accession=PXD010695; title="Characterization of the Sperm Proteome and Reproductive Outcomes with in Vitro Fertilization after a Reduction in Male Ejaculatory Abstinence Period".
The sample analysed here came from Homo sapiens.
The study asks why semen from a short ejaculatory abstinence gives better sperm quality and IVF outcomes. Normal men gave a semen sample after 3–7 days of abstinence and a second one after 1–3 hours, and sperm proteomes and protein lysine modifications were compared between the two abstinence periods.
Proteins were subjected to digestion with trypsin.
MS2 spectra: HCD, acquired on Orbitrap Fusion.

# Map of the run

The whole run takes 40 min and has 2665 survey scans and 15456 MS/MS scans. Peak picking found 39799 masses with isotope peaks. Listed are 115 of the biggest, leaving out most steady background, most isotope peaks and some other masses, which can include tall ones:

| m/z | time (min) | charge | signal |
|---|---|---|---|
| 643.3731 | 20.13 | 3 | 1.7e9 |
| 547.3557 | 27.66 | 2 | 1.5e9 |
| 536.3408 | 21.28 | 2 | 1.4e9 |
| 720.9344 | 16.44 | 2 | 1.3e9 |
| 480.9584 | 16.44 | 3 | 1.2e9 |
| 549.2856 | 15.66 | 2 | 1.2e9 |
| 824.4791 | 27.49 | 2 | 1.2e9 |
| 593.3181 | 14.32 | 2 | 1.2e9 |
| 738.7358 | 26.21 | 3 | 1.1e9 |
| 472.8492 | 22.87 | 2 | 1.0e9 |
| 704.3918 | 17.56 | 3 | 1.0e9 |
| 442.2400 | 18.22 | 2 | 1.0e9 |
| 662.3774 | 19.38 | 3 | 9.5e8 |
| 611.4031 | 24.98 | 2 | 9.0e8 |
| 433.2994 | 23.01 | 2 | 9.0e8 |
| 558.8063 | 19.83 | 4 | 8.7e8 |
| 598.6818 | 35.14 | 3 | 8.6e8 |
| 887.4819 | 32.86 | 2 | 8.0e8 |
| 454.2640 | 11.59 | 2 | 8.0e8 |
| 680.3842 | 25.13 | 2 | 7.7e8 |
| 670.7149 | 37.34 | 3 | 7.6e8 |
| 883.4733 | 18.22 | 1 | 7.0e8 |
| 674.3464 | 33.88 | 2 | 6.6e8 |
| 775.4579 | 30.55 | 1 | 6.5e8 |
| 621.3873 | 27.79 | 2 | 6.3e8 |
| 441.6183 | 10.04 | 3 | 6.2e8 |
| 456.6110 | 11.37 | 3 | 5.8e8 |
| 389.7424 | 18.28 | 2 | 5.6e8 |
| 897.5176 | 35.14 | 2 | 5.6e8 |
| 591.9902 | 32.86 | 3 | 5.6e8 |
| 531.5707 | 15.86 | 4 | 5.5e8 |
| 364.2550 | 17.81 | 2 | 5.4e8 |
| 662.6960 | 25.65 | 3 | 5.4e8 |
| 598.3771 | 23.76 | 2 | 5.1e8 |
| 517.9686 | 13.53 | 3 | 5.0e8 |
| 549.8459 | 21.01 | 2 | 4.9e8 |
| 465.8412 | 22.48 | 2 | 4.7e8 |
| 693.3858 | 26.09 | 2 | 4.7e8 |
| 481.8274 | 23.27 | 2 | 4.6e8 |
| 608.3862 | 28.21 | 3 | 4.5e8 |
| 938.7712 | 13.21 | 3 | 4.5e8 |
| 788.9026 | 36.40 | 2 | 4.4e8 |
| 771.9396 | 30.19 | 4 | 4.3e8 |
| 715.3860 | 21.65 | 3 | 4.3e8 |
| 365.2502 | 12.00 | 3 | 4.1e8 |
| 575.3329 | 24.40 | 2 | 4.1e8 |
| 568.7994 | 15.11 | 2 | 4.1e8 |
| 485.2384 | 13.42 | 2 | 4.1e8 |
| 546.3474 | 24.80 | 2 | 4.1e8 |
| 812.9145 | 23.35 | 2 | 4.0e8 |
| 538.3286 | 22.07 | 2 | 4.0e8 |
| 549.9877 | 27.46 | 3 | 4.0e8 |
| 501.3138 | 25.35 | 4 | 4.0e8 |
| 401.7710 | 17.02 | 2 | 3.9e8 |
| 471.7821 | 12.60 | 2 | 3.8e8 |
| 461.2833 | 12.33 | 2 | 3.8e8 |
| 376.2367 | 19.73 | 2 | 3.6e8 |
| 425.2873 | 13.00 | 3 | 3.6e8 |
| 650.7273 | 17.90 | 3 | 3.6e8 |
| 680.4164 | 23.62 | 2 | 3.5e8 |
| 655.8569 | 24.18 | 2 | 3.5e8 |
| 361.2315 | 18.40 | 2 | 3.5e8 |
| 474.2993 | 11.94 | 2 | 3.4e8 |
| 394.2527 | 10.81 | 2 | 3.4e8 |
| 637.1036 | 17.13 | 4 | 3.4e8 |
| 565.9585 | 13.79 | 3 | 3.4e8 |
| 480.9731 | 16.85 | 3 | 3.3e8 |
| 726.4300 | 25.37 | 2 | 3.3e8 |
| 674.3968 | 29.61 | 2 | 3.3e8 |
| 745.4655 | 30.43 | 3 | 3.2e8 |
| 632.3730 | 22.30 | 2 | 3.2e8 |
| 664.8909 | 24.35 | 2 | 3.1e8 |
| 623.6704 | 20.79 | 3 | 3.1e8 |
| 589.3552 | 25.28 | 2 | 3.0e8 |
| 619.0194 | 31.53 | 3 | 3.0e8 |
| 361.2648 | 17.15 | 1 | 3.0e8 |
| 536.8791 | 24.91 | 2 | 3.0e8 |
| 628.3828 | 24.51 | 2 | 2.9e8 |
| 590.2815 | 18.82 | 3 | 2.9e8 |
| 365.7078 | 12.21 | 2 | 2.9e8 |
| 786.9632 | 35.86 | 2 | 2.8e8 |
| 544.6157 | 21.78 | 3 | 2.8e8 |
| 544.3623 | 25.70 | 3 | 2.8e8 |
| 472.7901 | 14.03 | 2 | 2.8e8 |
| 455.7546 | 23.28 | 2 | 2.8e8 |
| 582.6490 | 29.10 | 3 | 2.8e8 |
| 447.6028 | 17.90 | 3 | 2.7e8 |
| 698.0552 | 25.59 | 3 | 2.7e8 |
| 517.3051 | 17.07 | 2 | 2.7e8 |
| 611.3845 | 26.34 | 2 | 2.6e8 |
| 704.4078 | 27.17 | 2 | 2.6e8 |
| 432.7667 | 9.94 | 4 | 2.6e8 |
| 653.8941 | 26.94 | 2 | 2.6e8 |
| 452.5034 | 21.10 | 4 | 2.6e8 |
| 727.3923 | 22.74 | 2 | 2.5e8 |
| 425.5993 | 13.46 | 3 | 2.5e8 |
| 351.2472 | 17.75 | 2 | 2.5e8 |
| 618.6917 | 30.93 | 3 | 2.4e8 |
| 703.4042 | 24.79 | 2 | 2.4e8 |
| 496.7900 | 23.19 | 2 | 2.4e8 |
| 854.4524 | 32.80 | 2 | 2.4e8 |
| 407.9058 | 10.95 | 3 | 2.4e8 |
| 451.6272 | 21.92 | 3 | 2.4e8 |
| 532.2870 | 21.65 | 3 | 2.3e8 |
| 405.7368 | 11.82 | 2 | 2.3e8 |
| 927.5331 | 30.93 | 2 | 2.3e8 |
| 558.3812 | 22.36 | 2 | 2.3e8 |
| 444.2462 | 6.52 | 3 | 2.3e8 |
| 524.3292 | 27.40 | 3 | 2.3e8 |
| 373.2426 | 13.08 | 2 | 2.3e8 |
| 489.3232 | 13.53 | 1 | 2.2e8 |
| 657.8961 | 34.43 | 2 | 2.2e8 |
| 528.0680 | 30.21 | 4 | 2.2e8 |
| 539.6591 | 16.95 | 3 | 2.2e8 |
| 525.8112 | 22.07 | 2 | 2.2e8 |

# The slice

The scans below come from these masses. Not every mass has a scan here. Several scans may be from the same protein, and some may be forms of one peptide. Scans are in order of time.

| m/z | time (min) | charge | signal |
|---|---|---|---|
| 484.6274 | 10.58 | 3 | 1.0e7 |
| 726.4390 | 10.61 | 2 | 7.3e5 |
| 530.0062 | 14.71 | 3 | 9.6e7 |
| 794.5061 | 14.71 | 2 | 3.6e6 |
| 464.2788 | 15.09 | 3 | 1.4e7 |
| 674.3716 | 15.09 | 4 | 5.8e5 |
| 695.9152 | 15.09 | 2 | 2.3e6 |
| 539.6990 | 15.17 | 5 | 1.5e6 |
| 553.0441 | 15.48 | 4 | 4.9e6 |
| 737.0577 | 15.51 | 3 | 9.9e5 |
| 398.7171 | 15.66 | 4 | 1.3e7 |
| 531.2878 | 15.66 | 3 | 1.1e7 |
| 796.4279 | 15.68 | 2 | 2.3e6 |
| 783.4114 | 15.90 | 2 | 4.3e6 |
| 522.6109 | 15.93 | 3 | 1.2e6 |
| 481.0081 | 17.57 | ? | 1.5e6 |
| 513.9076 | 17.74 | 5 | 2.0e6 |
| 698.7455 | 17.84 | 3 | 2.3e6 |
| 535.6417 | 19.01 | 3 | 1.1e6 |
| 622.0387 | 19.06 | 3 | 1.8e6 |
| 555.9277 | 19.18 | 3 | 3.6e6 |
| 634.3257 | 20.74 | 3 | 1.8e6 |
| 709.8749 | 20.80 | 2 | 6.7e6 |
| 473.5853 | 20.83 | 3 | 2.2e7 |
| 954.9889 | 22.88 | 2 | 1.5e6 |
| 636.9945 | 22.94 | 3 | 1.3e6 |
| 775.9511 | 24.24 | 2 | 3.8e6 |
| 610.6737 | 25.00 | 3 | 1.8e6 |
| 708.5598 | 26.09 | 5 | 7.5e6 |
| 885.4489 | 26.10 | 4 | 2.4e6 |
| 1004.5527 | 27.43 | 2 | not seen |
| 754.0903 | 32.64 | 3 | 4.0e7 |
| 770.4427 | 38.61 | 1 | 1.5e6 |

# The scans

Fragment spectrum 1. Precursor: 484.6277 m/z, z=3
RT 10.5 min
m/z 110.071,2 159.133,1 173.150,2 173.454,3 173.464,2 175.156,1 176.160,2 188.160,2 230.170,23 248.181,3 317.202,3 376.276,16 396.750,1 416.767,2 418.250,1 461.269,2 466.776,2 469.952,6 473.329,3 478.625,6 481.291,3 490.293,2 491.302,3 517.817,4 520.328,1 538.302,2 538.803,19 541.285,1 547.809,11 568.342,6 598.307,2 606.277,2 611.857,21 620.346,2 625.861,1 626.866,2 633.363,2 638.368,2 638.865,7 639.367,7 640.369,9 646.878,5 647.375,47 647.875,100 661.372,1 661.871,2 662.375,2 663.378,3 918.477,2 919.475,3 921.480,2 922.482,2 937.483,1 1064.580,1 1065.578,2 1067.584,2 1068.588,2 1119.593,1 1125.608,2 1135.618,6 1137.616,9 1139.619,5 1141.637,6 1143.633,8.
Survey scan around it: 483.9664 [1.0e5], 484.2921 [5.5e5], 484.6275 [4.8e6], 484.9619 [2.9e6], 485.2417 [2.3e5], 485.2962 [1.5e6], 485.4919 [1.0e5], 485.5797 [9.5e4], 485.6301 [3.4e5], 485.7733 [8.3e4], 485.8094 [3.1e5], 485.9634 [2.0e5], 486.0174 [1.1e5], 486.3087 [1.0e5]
Putative IDs:
1) (+229.16)-STGK(+229.16)EN(+0.98)K(+229.16) (confidence 98%)
Fragment assignments: 376.276 y1 | 491.302 y2 | 620.346 y3 | 517.817 y5 2+ | 568.342 y6 2+ | 317.202 b1 | 418.250 b2 | 416.767 b4 2+ | 481.291 b5 2+ | 538.803 b6 2+ | 478.625 prec-H2O 3+ | 230.170 whole tag

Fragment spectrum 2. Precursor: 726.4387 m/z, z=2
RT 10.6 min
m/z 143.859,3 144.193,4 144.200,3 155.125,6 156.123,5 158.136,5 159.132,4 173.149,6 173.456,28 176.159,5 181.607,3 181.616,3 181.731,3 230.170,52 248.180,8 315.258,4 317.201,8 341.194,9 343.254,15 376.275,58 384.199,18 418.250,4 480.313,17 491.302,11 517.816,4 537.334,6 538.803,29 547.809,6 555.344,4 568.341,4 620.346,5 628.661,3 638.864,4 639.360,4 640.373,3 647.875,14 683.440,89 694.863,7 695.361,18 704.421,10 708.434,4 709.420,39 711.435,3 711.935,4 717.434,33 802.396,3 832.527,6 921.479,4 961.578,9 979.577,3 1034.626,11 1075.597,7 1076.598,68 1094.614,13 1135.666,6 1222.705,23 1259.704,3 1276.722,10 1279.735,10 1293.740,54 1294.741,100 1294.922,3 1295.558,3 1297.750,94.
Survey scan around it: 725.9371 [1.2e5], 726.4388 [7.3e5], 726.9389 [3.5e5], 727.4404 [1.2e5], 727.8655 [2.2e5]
Same neutral mass as scan 1, at another charge and at about the same time. Shared peaks include that scan's b1, b2, b6 2+, y1, y2, y3, y5 2+ and y6 2+.
Putative IDs:
1) (+229.16)-STGK(+229.16)EN(+0.98)K(+229.16) (confidence 95%)
Fragment assignments: 376.275 y1 | 491.302 y2 | 620.346 y3 | 1034.626 y5 | 517.816 y5 2+ | 1135.666 y6 | 568.341 y6 2+ | 317.201 b1 | 418.250 b2 | 832.527 b4 | 961.578 b5 | 1076.598 b6 | 538.803 b6 2+ | 717.434 prec-H2O 2+ | 230.170 whole tag

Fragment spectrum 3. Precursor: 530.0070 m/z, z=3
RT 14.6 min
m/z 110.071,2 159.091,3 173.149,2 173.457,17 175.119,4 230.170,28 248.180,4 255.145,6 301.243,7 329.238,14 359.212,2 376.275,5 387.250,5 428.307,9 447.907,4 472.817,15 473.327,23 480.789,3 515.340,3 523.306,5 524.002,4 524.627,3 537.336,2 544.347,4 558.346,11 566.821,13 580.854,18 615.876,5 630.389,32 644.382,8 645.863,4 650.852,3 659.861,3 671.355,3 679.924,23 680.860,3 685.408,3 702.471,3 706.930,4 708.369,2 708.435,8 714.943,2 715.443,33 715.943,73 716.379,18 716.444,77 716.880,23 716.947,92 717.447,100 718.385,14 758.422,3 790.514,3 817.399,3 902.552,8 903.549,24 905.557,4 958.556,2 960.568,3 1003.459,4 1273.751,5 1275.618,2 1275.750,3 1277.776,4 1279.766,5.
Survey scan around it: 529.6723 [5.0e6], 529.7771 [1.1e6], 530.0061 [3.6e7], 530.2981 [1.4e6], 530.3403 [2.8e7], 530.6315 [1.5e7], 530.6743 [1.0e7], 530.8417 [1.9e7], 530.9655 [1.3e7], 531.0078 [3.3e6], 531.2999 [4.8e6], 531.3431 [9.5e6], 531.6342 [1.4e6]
Putative IDs:
1) (+229.16)-VVSEGGK(+229.16)PK(+229.16) (confidence 99%)
Fragment assignments: 376.275 y1 | 473.327 y2 | 472.817 y5 2+ | 537.336 y6 2+ | 580.854 y7 2+ | 630.389 y8 2+ | 329.238 b1 | 428.307 b2 | 515.340 b3 | 644.382 b4 | 758.422 b6 | 558.346 b7 2+ | 301.243 a1 | 524.002 prec-H2O 3+ | 230.170 whole tag

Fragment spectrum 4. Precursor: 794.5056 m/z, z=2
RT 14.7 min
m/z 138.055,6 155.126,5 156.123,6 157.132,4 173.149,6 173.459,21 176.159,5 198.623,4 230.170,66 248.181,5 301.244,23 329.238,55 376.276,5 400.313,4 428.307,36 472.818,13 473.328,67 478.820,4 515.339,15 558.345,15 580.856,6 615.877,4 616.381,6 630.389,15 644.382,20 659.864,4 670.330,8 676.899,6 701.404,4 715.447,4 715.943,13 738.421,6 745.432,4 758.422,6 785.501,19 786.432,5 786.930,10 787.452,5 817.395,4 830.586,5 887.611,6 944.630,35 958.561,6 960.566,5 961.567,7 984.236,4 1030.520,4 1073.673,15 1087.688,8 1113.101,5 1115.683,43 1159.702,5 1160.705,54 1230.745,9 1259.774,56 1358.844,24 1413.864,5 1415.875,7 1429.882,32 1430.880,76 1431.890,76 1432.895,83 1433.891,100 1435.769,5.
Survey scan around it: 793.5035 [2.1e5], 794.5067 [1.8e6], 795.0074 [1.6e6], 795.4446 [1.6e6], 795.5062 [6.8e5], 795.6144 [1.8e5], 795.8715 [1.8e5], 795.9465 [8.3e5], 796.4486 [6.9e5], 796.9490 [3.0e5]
The same neutral mass as scan 3, at another charge and at about the same time. The peaks in common include that scan's b4, b6, b7 2+, y1, y2, y5 2+, y7 2+ and y8 2+.
Putative IDs:
1) (+229.16)-VVSEGGK(+229.16)PK(+229.16) (confidence 99%)
Fragment assignments: 376.276 y1 | 473.328 y2 | 830.586 y3 | 887.611 y4 | 944.630 y5 | 472.818 y5 2+ | 1073.673 y6 | 1160.705 y7 | 580.856 y7 2+ | 1259.774 y8 | 630.389 y8 2+ | 329.238 b1 | 428.307 b2 | 515.339 b3 | 644.382 b4 | 701.404 b5 | 758.422 b6 | 1115.683 b7 | 558.345 b7 2+ | 301.244 a1 | 400.313 a2 | 1087.688 a7 | 785.501 prec-H2O 2+ | 230.170 whole tag

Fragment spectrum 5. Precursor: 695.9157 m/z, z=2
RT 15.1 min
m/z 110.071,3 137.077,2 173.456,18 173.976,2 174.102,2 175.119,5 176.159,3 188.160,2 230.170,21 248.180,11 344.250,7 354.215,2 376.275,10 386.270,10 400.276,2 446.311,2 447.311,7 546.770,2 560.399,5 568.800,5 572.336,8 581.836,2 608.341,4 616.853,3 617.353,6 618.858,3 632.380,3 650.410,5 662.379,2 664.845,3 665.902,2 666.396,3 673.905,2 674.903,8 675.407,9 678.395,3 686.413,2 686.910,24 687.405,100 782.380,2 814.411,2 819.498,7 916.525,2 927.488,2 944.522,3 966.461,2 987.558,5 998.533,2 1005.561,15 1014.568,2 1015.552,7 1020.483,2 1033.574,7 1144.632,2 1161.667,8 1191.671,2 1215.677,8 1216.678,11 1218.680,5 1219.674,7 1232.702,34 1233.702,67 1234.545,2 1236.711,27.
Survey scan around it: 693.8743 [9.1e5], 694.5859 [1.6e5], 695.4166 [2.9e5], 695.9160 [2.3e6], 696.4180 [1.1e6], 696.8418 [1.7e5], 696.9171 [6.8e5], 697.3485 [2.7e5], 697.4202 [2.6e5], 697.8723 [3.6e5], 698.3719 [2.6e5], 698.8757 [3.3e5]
Putative IDs:
1) (+229.16)-RGEC(+57.02)VLAK(+229.16) (confidence 98%)
Fragment assignments: 376.275 y1 | 447.311 y2 | 560.399 y3 | 819.498 y5 | 1005.561 y7 | 386.270 b1 | 572.336 b3 | 944.522 b6 | 1015.552 b7 | 987.558 y7-H2O | 814.411 b5-NH3 | 927.488 b6-NH3 | 998.533 b7-NH3 | 916.525 a6 | 686.910 prec-H2O 2+ | 687.405 prec-NH3 2+ | 230.170 whole tag

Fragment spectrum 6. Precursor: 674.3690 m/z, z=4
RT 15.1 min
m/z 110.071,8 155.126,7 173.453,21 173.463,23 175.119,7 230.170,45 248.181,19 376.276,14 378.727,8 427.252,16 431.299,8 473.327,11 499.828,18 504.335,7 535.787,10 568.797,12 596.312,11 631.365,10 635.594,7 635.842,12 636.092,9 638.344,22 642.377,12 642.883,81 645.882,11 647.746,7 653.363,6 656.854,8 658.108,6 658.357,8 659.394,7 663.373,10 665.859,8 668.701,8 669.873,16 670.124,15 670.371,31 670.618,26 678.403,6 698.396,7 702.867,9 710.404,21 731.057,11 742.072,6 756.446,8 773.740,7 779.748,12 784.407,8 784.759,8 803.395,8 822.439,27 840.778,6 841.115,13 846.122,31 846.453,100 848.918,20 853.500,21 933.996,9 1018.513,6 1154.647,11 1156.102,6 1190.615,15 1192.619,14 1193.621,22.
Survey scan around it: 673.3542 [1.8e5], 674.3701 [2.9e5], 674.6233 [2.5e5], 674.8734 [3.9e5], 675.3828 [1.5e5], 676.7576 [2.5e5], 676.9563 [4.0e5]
Putative IDs:
1) (+229.16)-NQMAEK(+229.16)DEYEHK(+229.16)QK(+229.16) (confidence 90%)
Fragment assignments: 376.276 y1 | 504.335 y2 | 431.299 y3 2+ | 499.828 y4 2+ | 645.882 y6 2+ | 710.404 y7 2+ | 631.365 y9 3+ | 803.395 b5 | 638.344 b7 2+ | 702.867 b8 2+ | 784.407 b9 2+ | 848.918 b10 2+ | 731.057 b12 3+ | 773.740 b13 3+ | 669.873 prec-H2O 4+ | 670.124 prec-NH3 4+ | 110.071 imm. H | 230.170 whole tag | 670.371 prec-NH3 4+ isotope | 670.618 prec-NH3 4+ 2nd isotope

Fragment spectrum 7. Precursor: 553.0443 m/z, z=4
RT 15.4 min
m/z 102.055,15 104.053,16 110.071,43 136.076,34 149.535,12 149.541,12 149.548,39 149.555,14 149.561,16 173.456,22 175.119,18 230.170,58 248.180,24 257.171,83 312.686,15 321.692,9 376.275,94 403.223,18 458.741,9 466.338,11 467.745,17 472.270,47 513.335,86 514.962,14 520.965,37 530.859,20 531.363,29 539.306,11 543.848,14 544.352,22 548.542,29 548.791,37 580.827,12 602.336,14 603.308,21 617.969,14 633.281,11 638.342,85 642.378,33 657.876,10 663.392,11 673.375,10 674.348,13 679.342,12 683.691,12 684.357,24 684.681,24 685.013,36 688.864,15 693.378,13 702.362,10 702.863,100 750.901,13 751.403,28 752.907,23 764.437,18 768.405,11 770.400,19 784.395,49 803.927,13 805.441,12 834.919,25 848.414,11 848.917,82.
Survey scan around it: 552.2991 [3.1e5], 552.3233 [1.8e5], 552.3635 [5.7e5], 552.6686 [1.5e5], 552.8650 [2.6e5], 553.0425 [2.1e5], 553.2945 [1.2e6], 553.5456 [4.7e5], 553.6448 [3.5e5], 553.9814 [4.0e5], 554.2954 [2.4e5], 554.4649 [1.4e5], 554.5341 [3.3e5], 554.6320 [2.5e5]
Against scan 6, the neutral mass is about 485.30 Da lighter. The peaks in common include scan 6's b7 2+, b8 2+, b9 2+, b10 2+ and y1. Moved by the same mass, divided by the ion's charge: that scan's y4 2+ to 257.171 (y2 2+ here), y6 2+ to 403.223 (y4 2+ here), y7 2+ to 467.745 (y5 2+ here).
Putative IDs:
1) (+229.16)-NQMAEK(+229.16)DEYEHK(+229.16) (confidence 99%)
Fragment assignments: 376.275 y1 | 513.335 y2 | 257.171 y2 2+ | 642.378 y3 | 321.692 y3 2+ | 805.441 y4 | 403.223 y4 2+ | 467.745 y5 2+ | 768.405 y8 2+ | 803.927 y9 2+ | 472.270 b2 | 603.308 b3 | 674.348 b4 | 580.827 b6 2+ | 638.342 b7 2+ | 702.863 b8 2+ | 784.395 b9 2+ | 848.917 b10 2+ | 312.686 y3-H2O 2+ | 458.741 y5-H2O 2+ | 548.542 prec-H2O 4+ | 548.791 prec-NH3 4+ | 602.336 EK(+229.16)D internal | 673.375 AEK(+229.16)D internal | 102.055 imm. E | 104.053 imm. M | 110.071 imm. H | 136.076 imm. Y | 230.170 whole tag

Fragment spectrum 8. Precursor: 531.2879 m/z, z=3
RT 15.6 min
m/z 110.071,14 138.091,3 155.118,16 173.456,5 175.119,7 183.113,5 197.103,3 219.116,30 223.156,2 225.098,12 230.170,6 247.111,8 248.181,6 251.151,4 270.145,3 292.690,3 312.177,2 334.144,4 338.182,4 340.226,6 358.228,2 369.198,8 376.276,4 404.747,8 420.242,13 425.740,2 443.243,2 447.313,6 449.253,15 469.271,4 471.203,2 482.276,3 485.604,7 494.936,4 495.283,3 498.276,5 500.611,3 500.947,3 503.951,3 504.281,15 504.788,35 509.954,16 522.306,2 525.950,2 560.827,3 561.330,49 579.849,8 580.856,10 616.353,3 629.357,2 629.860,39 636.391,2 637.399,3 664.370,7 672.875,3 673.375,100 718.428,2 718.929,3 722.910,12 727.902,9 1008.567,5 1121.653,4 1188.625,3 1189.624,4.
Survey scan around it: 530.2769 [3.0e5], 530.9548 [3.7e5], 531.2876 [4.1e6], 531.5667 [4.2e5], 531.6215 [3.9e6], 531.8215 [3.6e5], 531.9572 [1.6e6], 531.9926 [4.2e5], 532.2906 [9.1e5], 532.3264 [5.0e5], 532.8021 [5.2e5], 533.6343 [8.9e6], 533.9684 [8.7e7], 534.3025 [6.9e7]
Putative IDs:
1) M(+15.99)VSHLAEEFK(+229.16)R (confidence 99%)
Fragment assignments: 175.119 y1 | 340.226 y3 2+ | 404.747 y4 2+ | 469.271 y5 2+ | 1008.567 y6 | 504.788 y6 2+ | 1121.653 y7 | 561.330 y7 2+ | 629.860 y8 2+ | 420.242 y8 3+ | 673.375 y9 2+ | 449.253 y9 3+ | 722.910 y10 2+ | 482.276 y10 3+ | 247.111 b2 | 334.144 b3 | 471.203 b4 | 664.370 y9-H2O 2+ | 183.113 b2-CH4SO | 270.145 b3-CH4SO | 219.116 a2 | 509.954 prec-CH4SO 3+ | 197.103 SH-CO internal | 223.156 HL-CO internal | 225.098 SH internal | 251.151 HL internal | 338.182 SHL internal | 110.071 imm. H | 230.170 whole tag

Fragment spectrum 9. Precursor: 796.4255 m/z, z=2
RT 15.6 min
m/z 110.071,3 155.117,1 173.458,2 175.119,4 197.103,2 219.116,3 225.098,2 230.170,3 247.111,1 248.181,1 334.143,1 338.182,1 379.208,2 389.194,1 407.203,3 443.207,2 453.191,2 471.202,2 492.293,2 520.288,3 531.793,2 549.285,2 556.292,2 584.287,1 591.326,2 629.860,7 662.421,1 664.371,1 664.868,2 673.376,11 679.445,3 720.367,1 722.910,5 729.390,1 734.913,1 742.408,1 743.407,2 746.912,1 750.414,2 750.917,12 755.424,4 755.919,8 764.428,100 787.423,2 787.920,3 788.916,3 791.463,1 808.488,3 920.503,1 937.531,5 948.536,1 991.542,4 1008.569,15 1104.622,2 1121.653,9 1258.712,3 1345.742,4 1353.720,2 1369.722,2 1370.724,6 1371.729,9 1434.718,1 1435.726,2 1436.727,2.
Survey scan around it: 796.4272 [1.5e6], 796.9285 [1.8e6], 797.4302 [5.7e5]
Same neutral mass as scan 8, at another charge and at about the same time. The peaks in common include that scan's b3, b4, y1, y6, y7, y8 2+, y9 2+ and y10 2+.
Putative IDs:
1) M(+15.99)VSHLAEEFK(+229.16)R (confidence 99%)
Fragment assignments: 175.119 y1 | 679.445 y3 | 808.488 y4 | 937.531 y5 | 1008.569 y6 | 1121.653 y7 | 1258.712 y8 | 629.860 y8 2+ | 1345.742 y9 | 673.376 y9 2+ | 722.910 y10 2+ | 247.111 b2 | 334.143 b3 | 471.202 b4 | 584.287 b5 | 662.421 y3-NH3 | 791.463 y4-NH3 | 920.503 y5-NH3 | 991.542 y6-NH3 | 1104.622 y7-NH3 | 664.371 y9-H2O 2+ | 664.868 y9-NH3 2+ | 407.203 b4-CH4SO | 453.191 b4-H2O | 520.288 b5-CH4SO | 591.326 b6-CH4SO | 720.367 b7-CH4SO | 219.116 a2 | 443.207 a4 | 556.292 a5 | 764.428 prec-CH4SO 2+ | 787.423 prec-H2O 2+ | 787.920 prec-NH3 2+ | 338.182 SHL internal | 110.071 imm. H | 230.170 whole tag

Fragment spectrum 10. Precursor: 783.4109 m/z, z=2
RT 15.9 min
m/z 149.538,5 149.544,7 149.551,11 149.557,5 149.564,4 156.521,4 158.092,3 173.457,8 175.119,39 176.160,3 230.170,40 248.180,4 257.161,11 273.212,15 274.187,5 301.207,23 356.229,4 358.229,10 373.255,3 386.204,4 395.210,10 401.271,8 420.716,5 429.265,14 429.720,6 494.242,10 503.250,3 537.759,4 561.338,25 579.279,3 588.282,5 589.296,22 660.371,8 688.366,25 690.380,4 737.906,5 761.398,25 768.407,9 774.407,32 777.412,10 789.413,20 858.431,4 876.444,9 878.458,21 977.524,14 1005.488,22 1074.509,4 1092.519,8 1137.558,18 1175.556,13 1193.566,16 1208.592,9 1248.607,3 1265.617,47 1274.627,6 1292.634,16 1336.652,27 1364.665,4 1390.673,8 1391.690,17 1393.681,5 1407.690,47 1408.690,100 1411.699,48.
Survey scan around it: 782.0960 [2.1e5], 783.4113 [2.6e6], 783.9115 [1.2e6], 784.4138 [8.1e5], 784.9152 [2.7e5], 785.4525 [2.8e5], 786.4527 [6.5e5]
Putative IDs:
1) (+229.16)-AGAC(+57.02)VTSESTVVR (confidence 99%)
Fragment assignments: 175.119 y1 | 274.187 y2 | 373.255 y3 | 561.338 y5 | 690.380 y6 | 777.412 y7 | 878.458 y8 | 977.524 y9 | 1137.558 y10 | 1208.592 y11 | 1265.617 y12 | 301.207 b1 | 358.229 b2 | 429.265 b3 | 589.296 b4 | 688.366 b5 | 789.413 b6 | 876.444 b7 | 1005.488 b8 | 1092.519 b9 | 1193.566 b10 | 1292.634 b11 | 158.092 y1-NH3 | 257.161 y2-NH3 | 356.229 y3-NH3 | 858.431 b7-H2O | 1074.509 b9-H2O | 1175.556 b10-H2O | 1274.627 b11-H2O | 273.212 a1 | 401.271 a3 | 660.371 a5 | 774.407 prec-H2O 2+ | 230.170 whole tag

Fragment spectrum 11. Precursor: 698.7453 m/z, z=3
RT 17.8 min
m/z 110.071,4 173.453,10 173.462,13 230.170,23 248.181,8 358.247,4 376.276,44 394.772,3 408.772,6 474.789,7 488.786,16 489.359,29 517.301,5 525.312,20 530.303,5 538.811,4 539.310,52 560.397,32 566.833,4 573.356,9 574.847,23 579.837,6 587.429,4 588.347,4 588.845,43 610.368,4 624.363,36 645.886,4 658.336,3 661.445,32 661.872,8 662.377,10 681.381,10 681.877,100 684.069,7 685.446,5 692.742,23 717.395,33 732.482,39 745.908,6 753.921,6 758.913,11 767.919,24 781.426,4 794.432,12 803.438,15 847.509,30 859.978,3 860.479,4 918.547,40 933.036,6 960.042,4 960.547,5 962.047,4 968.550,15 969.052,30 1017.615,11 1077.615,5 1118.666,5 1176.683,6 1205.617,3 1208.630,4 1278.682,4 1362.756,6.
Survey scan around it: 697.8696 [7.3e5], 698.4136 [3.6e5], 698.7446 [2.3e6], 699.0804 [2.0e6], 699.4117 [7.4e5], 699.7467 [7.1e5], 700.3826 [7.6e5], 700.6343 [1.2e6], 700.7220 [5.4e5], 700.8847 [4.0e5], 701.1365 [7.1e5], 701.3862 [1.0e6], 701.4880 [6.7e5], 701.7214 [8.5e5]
Putative IDs:
1) (+229.16)-K(+229.16)QTC(+57.02)TVADATAIK(+229.16) (confidence 99%)
Fragment assignments: 376.276 y1 | 489.359 y2 | 560.397 y3 | 661.445 y4 | 732.482 y5 | 847.509 y6 | 918.547 y7 | 1017.615 y8 | 1118.666 y9 | 1278.682 y10 | 587.429 b1 | 358.247 b2 2+ | 408.772 b3 2+ | 488.786 b4 2+ | 1077.615 b5 | 539.310 b5 2+ | 1176.683 b6 | 588.845 b6 2+ | 624.363 b7 2+ | 1362.756 b8 | 681.877 b8 2+ | 717.395 b9 2+ | 767.919 b10 2+ | 803.438 b11 2+ | 859.978 b12 2+ | 530.303 b5-H2O 2+ | 579.837 b6-H2O 2+ | 758.913 b10-H2O 2+ | 794.432 b11-H2O 2+ | 692.742 prec-H2O 3+ | 230.170 whole tag | 860.479 b12 2+ isotope

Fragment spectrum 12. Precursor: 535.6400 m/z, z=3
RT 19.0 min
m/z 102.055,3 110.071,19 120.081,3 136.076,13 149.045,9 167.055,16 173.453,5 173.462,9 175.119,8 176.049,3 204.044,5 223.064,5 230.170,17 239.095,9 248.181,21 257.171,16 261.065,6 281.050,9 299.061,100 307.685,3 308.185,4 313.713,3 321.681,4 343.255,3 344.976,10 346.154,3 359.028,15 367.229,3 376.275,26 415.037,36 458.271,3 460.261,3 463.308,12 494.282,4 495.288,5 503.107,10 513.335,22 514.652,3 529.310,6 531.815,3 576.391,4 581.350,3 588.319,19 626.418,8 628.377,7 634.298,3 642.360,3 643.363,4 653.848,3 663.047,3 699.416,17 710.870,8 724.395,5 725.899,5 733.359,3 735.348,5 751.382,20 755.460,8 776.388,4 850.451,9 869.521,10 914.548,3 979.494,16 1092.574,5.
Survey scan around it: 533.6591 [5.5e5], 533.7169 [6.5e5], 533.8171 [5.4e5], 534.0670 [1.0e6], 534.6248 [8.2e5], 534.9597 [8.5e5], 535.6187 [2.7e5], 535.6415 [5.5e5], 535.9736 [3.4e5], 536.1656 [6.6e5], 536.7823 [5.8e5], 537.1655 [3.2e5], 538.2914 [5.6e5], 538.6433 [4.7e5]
Putative IDs:
1) (+229.16)-TEQYVELHK(+229.16) (confidence 99%)
Fragment assignments: 376.275 y1 | 513.335 y2 | 257.171 y2 2+ | 626.418 y3 | 313.713 y3 2+ | 755.460 y4 | 460.261 b2 | 588.319 b3 | 751.382 b4 | 850.451 b5 | 979.494 b6 | 1092.574 b7 | 102.055 imm. E | 110.071 imm. H | 136.076 imm. Y | 230.170 whole tag

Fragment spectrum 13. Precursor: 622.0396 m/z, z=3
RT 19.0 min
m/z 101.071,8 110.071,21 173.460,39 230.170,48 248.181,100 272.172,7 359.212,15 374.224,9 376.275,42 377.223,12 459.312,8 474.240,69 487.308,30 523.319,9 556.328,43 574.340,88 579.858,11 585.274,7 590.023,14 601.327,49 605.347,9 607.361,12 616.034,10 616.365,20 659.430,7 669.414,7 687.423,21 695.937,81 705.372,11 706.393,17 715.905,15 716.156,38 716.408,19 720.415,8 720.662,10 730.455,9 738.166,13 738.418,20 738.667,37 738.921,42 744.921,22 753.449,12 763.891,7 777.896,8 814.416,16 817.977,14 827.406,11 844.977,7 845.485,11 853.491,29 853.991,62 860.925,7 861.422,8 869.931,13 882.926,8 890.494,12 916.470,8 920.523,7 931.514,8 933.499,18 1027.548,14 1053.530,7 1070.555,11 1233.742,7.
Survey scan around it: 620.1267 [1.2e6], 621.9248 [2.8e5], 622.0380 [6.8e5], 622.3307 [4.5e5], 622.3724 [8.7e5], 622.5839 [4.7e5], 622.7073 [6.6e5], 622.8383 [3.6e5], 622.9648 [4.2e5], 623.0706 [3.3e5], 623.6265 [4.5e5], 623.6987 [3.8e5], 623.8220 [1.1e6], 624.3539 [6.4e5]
Putative IDs:
1) (+229.16)-EN(+0.98)K(+229.16)ITITNDK(+229.16) (confidence 99%)
Fragment assignments: 376.275 y1 | 605.347 y3 | 706.393 y4 | 920.523 y6 | 695.937 y8 2+ | 753.449 y9 2+ | 359.212 b1 | 474.240 b2 | 523.319 b5 2+ | 579.858 b6 2+ | 744.921 b9 2+ | 687.423 y8-NH3 2+ | 616.034 prec-H2O 3+ | 616.365 prec-NH3 3+ | 230.170 whole tag

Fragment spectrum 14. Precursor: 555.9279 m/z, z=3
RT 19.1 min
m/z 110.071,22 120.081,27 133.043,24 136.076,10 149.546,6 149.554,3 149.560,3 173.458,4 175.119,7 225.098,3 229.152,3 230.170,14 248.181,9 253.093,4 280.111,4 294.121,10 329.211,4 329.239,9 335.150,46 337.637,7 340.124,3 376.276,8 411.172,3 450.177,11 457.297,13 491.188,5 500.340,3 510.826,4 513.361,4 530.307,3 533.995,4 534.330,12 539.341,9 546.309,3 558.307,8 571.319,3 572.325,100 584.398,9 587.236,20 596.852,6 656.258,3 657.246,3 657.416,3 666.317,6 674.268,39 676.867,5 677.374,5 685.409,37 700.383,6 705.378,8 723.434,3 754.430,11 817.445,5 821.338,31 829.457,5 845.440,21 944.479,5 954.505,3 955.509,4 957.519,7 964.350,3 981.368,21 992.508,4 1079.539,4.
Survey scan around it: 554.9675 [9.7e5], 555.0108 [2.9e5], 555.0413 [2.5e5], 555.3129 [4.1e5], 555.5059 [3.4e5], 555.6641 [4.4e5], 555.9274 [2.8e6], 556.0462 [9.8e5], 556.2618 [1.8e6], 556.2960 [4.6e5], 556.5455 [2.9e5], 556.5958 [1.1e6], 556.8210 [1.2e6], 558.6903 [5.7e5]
Putative IDs:
1) (+229.16)-VQDIC(+57.02)FSHDC(+57.02)R (confidence 99%)
Fragment assignments: 175.119 y1 | 335.150 y2 | 450.177 y3 | 587.236 y4 | 294.121 y4 2+ | 674.268 y5 | 337.637 y5 2+ | 821.338 y6 | 411.172 y6 2+ | 981.368 y7 | 491.188 y7 2+ | 329.239 b1 | 457.297 b2 | 572.325 b3 | 685.409 b4 | 845.440 b5 | 992.508 b6 | 1079.539 b7 | 666.317 b9 2+ | 656.258 y5-H2O | 657.246 y5-NH3 | 657.416 a4 | 817.445 a5 | 225.098 SH internal | 253.093 HD internal | 340.124 SHD internal | 110.071 imm. H | 120.081 imm. F | 133.043 imm. C(cam) | 230.170 whole tag

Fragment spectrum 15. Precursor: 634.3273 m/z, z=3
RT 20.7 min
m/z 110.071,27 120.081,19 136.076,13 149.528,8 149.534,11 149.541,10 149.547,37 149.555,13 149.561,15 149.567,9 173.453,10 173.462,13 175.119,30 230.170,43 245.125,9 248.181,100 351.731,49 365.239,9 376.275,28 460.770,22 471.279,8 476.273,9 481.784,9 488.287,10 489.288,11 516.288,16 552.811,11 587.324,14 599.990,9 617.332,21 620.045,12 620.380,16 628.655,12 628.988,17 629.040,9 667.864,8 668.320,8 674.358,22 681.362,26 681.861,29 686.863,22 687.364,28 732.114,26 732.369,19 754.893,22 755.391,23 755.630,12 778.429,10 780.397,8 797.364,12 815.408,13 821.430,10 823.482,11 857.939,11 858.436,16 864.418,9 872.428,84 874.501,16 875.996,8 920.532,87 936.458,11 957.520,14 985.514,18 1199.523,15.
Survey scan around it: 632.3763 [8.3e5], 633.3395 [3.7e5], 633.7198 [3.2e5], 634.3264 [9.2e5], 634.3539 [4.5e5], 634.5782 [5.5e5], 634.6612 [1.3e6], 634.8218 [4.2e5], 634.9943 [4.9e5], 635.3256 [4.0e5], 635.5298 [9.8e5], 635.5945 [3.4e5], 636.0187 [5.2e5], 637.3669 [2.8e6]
Putative IDs:
1) (+229.16)-K(+229.16)DLC(+57.02)EEQFMSR (confidence 99%)
Fragment assignments: 175.119 y1 | 668.320 y5 | 797.364 y6 | 1199.523 y9 | 351.731 b2 2+ | 488.287 b4 2+ | 552.811 b5 2+ | 617.332 b6 2+ | 681.362 b7 2+ | 754.893 b8 2+ | 245.125 y2-NH3 | 628.655 prec-NH3 3+ | 120.081 imm. F | 230.170 whole tag | 628.988 prec-NH3 3+ isotope | 681.861 b7 2+ isotope | 755.391 b8 2+ isotope

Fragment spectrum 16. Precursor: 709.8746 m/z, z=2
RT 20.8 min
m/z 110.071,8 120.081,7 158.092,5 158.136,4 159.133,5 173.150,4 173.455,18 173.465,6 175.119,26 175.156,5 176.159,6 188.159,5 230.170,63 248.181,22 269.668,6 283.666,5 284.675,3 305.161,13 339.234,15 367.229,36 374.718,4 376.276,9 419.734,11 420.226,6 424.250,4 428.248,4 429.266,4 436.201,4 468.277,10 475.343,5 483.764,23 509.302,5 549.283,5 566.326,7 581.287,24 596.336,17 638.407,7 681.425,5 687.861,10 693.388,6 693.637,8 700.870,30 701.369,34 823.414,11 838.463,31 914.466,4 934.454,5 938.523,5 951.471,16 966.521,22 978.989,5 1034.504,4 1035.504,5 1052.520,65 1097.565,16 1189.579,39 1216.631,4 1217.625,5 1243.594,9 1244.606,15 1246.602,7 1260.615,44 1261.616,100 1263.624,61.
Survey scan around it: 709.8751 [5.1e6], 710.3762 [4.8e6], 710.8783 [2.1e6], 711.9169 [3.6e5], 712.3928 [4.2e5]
Putative IDs:
1) (+229.16)-HTQLEQMFR (confidence 99%)
Fragment assignments: 175.119 y1 | 581.287 y4 | 823.414 y6 | 951.471 y7 | 1052.520 y8 | 367.229 b1 | 468.277 b2 | 596.336 b3 | 838.463 b5 | 419.734 b5 2+ | 966.521 b6 | 483.764 b6 2+ | 1097.565 b7 | 549.283 b7 2+ | 158.092 y1-NH3 | 305.161 y2-NH3 | 436.201 y3-NH3 | 1034.504 y8-H2O | 339.234 a1 | 938.523 a6 | 700.870 prec-H2O 2+ | 110.071 imm. H | 120.081 imm. F | 230.170 whole tag | 701.369 prec-H2O 2+ isotope | 1035.504 y8-H2O isotope

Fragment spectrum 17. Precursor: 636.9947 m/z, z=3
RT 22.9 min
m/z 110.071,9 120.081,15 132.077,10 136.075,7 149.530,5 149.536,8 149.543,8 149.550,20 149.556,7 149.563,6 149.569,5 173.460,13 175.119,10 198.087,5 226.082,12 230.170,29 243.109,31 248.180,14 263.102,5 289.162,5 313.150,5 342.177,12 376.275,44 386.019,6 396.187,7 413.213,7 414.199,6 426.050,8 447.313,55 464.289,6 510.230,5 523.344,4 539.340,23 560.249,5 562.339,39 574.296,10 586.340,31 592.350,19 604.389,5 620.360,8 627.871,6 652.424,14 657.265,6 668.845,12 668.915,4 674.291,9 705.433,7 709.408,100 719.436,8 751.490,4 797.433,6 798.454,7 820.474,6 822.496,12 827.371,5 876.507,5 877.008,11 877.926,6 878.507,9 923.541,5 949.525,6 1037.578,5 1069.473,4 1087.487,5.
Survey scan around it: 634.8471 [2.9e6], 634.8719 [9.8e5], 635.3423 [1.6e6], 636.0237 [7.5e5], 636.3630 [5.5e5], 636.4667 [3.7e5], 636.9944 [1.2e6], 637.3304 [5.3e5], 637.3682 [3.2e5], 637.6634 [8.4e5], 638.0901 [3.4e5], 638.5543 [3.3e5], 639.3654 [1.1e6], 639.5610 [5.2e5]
Putative IDs:
1) NQVAM(+15.99)NPTNTIFDAK(+229.16) (confidence 99%)
Fragment assignments: 376.275 y1 | 447.313 y2 | 562.339 y3 | 709.408 y4 | 822.496 y5 | 923.541 y6 | 1037.578 y7 | 243.109 b2 | 342.177 b3 | 413.213 b4 | 560.249 b5 | 674.291 b6 | 1087.487 b10 | 226.082 b2-NH3 | 396.187 b4-NH3 | 657.265 b6-NH3 | 1069.473 b10-H2O | 263.102 FD internal | 313.150 NPT internal | 414.199 PTNT internal | 120.081 imm. F | 230.170 whole tag

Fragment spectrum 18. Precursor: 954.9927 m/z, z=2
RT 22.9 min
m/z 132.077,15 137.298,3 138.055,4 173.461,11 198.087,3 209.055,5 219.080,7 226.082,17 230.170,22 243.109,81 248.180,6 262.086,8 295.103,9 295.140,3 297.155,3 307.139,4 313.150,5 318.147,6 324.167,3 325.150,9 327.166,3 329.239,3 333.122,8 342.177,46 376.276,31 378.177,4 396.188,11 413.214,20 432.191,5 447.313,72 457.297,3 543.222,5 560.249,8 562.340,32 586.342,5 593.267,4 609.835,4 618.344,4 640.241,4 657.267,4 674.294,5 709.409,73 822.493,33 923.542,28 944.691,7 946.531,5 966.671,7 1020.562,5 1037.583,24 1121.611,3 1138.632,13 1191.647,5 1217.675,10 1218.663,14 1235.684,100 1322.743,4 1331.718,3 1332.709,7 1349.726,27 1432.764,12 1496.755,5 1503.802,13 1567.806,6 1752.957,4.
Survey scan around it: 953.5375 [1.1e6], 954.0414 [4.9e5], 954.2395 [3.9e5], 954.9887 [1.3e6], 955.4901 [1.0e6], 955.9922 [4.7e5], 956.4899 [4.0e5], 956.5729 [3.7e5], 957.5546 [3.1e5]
Same neutral mass as scan 17, at another charge and at about the same time. The peaks in common include that scan's b6, y1, y2, y3, y4, y5, y6 and y7.
Putative IDs:
1) NQVAM(+15.99)NPTNTIFDAK(+229.16) (confidence 99%)
Fragment assignments: 376.276 y1 | 447.313 y2 | 562.340 y3 | 709.409 y4 | 822.493 y5 | 923.542 y6 | 1037.583 y7 | 1138.632 y8 | 1235.684 y9 | 618.344 y9 2+ | 1349.726 y10 | 1496.755 y11 | 1567.806 y12 | 243.109 b2 | 342.177 b3 | 413.214 b4 | 560.249 b5 | 674.294 b6 | 1020.562 y7-NH3 | 1121.611 y8-NH3 | 1217.675 y9-H2O | 1218.663 y9-NH3 | 609.835 y9-NH3 2+ | 1331.718 y10-H2O | 1332.709 y10-NH3 | 1432.764 y11-CH4SO | 1503.802 y12-CH4SO | 226.082 b2-NH3 | 324.167 b3-H2O | 325.150 b3-NH3 | 396.188 b4-NH3 | 543.222 b5-NH3 | 657.267 b6-NH3 | 219.080 AM(+15.99) internal | 262.086 M(+15.99)N internal | 295.140 NPT-H2O internal | 313.150 NPT internal | 318.147 VAM(+15.99) internal | 333.122 AM(+15.99)N internal | 432.191 VAM(+15.99)N internal | 230.170 whole tag

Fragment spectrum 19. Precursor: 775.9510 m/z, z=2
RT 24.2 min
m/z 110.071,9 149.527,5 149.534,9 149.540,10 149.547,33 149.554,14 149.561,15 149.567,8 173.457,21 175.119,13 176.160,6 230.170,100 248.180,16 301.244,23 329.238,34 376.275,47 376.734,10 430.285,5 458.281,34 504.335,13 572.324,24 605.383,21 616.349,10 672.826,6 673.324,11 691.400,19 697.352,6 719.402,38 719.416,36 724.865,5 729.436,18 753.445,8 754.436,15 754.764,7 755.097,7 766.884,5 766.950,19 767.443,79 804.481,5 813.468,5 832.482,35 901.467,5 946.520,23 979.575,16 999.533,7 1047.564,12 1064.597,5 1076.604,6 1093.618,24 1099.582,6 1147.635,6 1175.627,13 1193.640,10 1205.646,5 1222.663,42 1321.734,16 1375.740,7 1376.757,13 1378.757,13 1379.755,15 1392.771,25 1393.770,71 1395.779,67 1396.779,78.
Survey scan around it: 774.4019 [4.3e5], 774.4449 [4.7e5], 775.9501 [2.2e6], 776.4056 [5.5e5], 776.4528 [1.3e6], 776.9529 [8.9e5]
Putative IDs:
1) (+229.16)-VENFINTQK(+229.16) (confidence 99%)
Fragment assignments: 376.275 y1 | 504.335 y2 | 605.383 y3 | 979.575 y6 | 1093.618 y7 | 1222.663 y8 | 329.238 b1 | 458.281 b2 | 572.324 b3 | 832.482 b5 | 946.520 b6 | 1047.564 b7 | 1175.627 b8 | 1205.646 y8-NH3 | 301.244 a1 | 430.285 a2 | 804.481 a5 | 1147.635 a8 | 766.950 prec-H2O 2+ | 767.443 prec-NH3 2+ | 230.170 whole tag

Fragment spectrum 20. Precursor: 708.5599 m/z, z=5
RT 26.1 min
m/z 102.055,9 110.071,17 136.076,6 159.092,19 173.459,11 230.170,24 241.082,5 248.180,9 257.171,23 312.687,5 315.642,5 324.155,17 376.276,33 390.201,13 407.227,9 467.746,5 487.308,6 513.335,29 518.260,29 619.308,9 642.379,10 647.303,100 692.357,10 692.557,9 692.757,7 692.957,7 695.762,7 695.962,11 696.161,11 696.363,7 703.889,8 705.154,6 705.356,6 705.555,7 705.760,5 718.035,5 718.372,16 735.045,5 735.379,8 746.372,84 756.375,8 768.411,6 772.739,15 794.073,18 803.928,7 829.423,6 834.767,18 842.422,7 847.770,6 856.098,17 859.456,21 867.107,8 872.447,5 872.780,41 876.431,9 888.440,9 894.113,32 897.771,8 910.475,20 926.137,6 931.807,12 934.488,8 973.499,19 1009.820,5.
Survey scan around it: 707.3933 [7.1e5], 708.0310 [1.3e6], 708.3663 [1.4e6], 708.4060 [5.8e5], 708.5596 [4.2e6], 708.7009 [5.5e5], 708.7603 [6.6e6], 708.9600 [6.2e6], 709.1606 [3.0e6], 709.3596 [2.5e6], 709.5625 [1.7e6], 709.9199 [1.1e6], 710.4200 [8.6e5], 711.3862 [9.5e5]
Against scan 7, this peptide measures about 1329.62 Da heavier. Shared peaks include that scan's y1, y2, y2 2+, y3, y5 2+, y8 2+ and y9 2+.
Putative IDs:
1) (+229.16)-C(+57.02)QEVINWLDRNQM(+15.99)AEK(+229.16)DEYEHK(+229.16) (confidence 99%)
Fragment assignments: 376.276 y1 | 513.335 y2 | 257.171 y2 2+ | 642.379 y3 | 934.488 y5 | 467.746 y5 2+ | 703.889 y7 2+ | 768.411 y8 2+ | 803.928 y9 2+ | 718.035 y13 3+ | 756.375 y14 3+ | 794.073 y15 3+ | 856.098 y16 3+ | 894.113 y17 3+ | 931.807 y18 3+ | 390.201 b1 | 518.260 b2 | 647.303 b3 | 746.372 b4 | 859.456 b5 | 973.499 b6 | 829.423 b11 2+ | 312.687 y3-H2O 2+ | 842.422 b5-NH3 | 619.308 a3 | 718.372 a4 | 695.762 prec-CH4SO 5+ | 705.154 prec-NH3 5+ | 487.308 EK(+229.16) internal | 102.055 imm. E | 110.071 imm. H | 136.076 imm. Y | 159.092 imm. W | 230.170 whole tag | 695.962 prec-CH4SO 5+ isotope | 696.161 prec-CH4SO 5+ 2nd isotope | 696.363 prec-CH4SO 5+ 3rd isotope | 705.356 prec-NH3 5+ isotope | 705.555 prec-NH3 5+ 2nd isotope | 705.760 prec-NH3 5+ 3rd isotope

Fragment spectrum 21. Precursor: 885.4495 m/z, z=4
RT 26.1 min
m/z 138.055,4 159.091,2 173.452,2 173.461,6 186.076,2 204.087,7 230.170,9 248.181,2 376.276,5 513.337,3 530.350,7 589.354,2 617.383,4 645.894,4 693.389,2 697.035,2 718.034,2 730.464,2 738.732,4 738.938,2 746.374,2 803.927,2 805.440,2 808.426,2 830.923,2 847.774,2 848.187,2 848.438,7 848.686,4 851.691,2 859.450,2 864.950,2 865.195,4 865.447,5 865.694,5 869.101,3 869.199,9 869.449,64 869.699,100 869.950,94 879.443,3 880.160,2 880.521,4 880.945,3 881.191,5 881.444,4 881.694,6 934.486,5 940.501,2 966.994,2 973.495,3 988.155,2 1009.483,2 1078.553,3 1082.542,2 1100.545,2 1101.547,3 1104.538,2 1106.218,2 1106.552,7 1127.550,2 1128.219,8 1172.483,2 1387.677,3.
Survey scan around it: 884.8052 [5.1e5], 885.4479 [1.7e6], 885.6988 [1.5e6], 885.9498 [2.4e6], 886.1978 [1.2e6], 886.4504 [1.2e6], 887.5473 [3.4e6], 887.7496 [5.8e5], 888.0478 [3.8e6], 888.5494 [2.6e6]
The same neutral mass as scan 20, in a different charge state and at about the same time. Shared peaks include scan 20's b4, b5, b6, y1, y2, y5, y9 2+ and y13 3+.
Putative IDs:
1) (+229.16)-C(+57.02)QEVINWLDRNQM(+15.99)AEK(+229.16)DEYEHK(+229.16) (confidence 90%)
Fragment assignments: 376.276 y1 | 513.337 y2 | 805.440 y4 | 934.486 y5 | 803.927 y9 2+ | 718.034 y13 3+ | 746.374 b4 | 859.450 b5 | 973.495 b6 | 1387.677 b9 | 869.101 b17 3+ | 1009.483 b20 3+ | 869.449 prec-CH4SO 4+ | 880.945 prec-H2O 4+ | 881.191 prec-NH3 4+ | 159.091 imm. W | 230.170 whole tag | 869.699 prec-CH4SO 4+ isotope | 869.950 prec-CH4SO 4+ 2nd isotope | 881.444 prec-NH3 4+ isotope | 881.694 prec-NH3 4+ 2nd isotope

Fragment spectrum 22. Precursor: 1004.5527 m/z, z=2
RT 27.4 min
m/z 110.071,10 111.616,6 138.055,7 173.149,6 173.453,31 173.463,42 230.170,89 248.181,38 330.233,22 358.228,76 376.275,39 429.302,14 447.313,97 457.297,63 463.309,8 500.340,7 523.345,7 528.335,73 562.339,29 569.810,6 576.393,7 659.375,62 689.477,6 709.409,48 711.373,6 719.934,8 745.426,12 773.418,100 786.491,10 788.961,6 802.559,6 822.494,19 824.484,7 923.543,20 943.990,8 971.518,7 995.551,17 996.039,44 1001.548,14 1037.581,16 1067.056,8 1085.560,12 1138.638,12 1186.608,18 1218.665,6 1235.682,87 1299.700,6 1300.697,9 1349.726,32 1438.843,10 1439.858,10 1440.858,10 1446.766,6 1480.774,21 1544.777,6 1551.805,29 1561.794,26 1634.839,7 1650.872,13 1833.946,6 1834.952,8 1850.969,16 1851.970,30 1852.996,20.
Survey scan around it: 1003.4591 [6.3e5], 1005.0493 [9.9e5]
Against scan 18, this peptide measures about 99.12 Da heavier. Shared peaks include that scan's y3, y4, y5, y6, y7, y8, y9 and y10. Moved by the same mass: scan 18's b5 to 659.375 (b4 here), b6 to 773.418 (b5 here).
Putative IDs:
1) (+229.16)-QVAMNPTNTIFDAK(+229.16) (confidence 99%)
Fragment assignments: 376.275 y1 | 447.313 y2 | 562.339 y3 | 709.409 y4 | 822.494 y5 | 923.543 y6 | 1037.581 y7 | 1138.638 y8 | 1235.682 y9 | 1349.726 y10 | 1480.774 y11 | 1551.805 y12 | 1650.872 y13 | 358.228 b1 | 457.297 b2 | 528.335 b3 | 659.375 b4 | 773.418 b5 | 971.518 b7 | 1085.560 b8 | 1186.608 b9 | 1299.700 b10 | 1446.766 b11 | 1561.794 b12 | 1218.665 y9-NH3 | 330.233 a1 | 429.302 a2 | 500.340 a3 | 745.426 a5 | 995.551 prec-H2O 2+ | 996.039 prec-NH3 2+ | 230.170 whole tag | 1300.697 b10 isotope

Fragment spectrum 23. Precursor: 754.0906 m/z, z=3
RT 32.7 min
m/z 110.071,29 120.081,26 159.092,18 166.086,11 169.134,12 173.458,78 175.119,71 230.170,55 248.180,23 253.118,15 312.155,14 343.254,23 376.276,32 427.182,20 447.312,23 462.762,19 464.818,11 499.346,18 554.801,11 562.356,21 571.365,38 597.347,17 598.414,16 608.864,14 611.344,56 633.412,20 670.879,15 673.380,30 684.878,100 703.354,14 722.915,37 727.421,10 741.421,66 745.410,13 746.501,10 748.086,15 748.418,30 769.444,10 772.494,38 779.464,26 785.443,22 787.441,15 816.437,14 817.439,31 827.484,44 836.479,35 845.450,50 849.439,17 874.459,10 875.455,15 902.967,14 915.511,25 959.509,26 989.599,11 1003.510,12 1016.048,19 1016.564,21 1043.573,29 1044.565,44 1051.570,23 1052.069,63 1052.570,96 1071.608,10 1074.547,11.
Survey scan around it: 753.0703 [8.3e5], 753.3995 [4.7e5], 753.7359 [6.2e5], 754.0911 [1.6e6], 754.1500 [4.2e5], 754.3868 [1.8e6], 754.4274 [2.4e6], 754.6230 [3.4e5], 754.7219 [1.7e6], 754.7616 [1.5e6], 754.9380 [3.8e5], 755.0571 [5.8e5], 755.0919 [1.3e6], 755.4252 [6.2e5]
Putative IDs:
1) (+229.16)-ILDK(+229.16)C(+57.02)QEVINWLDR (confidence 99%)
Fragment assignments: 175.119 y1 | 703.354 y5 | 816.437 y6 | 915.511 y7 | 845.450 y11 2+ | 902.967 y12 2+ | 959.509 y13 2+ | 343.254 b1 | 571.365 b3 | 464.818 b4 2+ | 608.864 b6 2+ | 673.380 b7 2+ | 722.915 b8 2+ | 779.464 b9 2+ | 836.479 b10 2+ | 1043.573 b13 2+ | 827.484 b10-H2O 2+ | 748.086 prec-H2O 3+ | 748.418 prec-NH3 3+ | 159.092 imm. W | 230.170 whole tag

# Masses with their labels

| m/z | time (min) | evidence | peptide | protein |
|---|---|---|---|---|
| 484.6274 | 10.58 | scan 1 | (+229.16)-STGK(+229.16)EN(+0.98)K(+229.16) | HSPA2 (or a close relative) |
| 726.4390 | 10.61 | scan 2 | (+229.16)-STGK(+229.16)EN(+0.98)K(+229.16) | HSPA2 (or a close relative) |
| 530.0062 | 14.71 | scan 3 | (+229.16)-VVSEGGK(+229.16)PK(+229.16) | HSPA2 (or a close relative) |
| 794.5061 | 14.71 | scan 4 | (+229.16)-VVSEGGK(+229.16)PK(+229.16) | HSPA2 (or a close relative) |
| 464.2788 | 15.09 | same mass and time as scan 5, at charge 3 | (+229.16)-RGEC(+57.02)VLAK(+229.16) | GPHN |
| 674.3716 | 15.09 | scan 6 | (+229.16)-NQMAEK(+229.16)DEYEHK(+229.16)QK(+229.16) | HSPA2 |
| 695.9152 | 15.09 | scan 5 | (+229.16)-RGEC(+57.02)VLAK(+229.16) | GPHN |
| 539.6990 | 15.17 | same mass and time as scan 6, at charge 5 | (+229.16)-NQMAEK(+229.16)DEYEHK(+229.16)QK(+229.16) | HSPA2 |
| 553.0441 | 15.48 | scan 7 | (+229.16)-NQMAEK(+229.16)DEYEHK(+229.16) | HSPA2 |
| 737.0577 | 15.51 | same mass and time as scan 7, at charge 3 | (+229.16)-NQMAEK(+229.16)DEYEHK(+229.16) | HSPA2 |
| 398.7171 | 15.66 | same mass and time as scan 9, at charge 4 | M(+15.99)VSHLAEEFK(+229.16)R | HSPA2 |
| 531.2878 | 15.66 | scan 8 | M(+15.99)VSHLAEEFK(+229.16)R | HSPA2 |
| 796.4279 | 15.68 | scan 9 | M(+15.99)VSHLAEEFK(+229.16)R | HSPA2 |
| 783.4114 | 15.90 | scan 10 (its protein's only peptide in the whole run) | (+229.16)-AGAC(+57.02)VTSESTVVR | SELENOO (rests on one peptide) |
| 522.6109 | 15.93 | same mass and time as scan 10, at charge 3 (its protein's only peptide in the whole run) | (+229.16)-AGAC(+57.02)VTSESTVVR | SELENOO (rests on one peptide) |
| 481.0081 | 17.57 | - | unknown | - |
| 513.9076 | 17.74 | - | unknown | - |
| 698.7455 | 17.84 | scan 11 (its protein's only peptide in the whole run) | (+229.16)-K(+229.16)QTC(+57.02)TVADATAIK(+229.16) | EFCAB3 (rests on one peptide) |
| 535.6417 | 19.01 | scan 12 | (+229.16)-TEQYVELHK(+229.16) | GPHN |
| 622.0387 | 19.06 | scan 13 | (+229.16)-EN(+0.98)K(+229.16)ITITNDK(+229.16) | HSPA2 (or a close relative) |
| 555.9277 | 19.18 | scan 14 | (+229.16)-VQDIC(+57.02)FSHDC(+57.02)R | BCAS3 |
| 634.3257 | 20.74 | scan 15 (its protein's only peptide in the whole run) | (+229.16)-K(+229.16)DLC(+57.02)EEQFMSR | FHL5 (rests on one peptide) |
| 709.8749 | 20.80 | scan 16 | (+229.16)-HTQLEQMFR | SBDS |
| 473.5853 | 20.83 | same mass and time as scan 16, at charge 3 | (+229.16)-HTQLEQMFR | SBDS |
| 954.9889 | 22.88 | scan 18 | NQVAM(+15.99)NPTNTIFDAK(+229.16) | HSPA2 |
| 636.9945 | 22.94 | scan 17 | NQVAM(+15.99)NPTNTIFDAK(+229.16) | HSPA2 |
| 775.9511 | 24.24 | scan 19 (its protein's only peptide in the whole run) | (+229.16)-VENFINTQK(+229.16) | FAM81B (rests on one peptide) |
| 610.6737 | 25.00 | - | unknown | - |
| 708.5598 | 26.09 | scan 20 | (+229.16)-C(+57.02)QEVINWLDRNQM(+15.99)AEK(+229.16)DEYEHK(+229.16) | HSPA2 |
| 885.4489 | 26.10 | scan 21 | (+229.16)-C(+57.02)QEVINWLDRNQM(+15.99)AEK(+229.16)DEYEHK(+229.16) | HSPA2 |
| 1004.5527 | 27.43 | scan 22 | (+229.16)-QVAMNPTNTIFDAK(+229.16) | HSPA2 |
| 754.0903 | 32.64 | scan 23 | (+229.16)-ILDK(+229.16)C(+57.02)QEVINWLDR | HSPA2 |
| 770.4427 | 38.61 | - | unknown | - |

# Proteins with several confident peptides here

- Scans 1, 2, 3, 4, 6, 7, 8, 9, 13, 17, 18, 20, 21, 22 and 23: 10 peptides of Heat shock-related 70 kDa protein 2 (HSPA2, P54652). These scans cover residues 58-72, 95-103, 240-250, 497-510 and 573-600 of its 639 residues. 3 of the peptides could also come from a close relative.
- Scans 5 and 12: 2 peptides of Gephyrin (GPHN, Q9NQX3). These scans cover residues 466-473 and 716-724 of its 736 residues.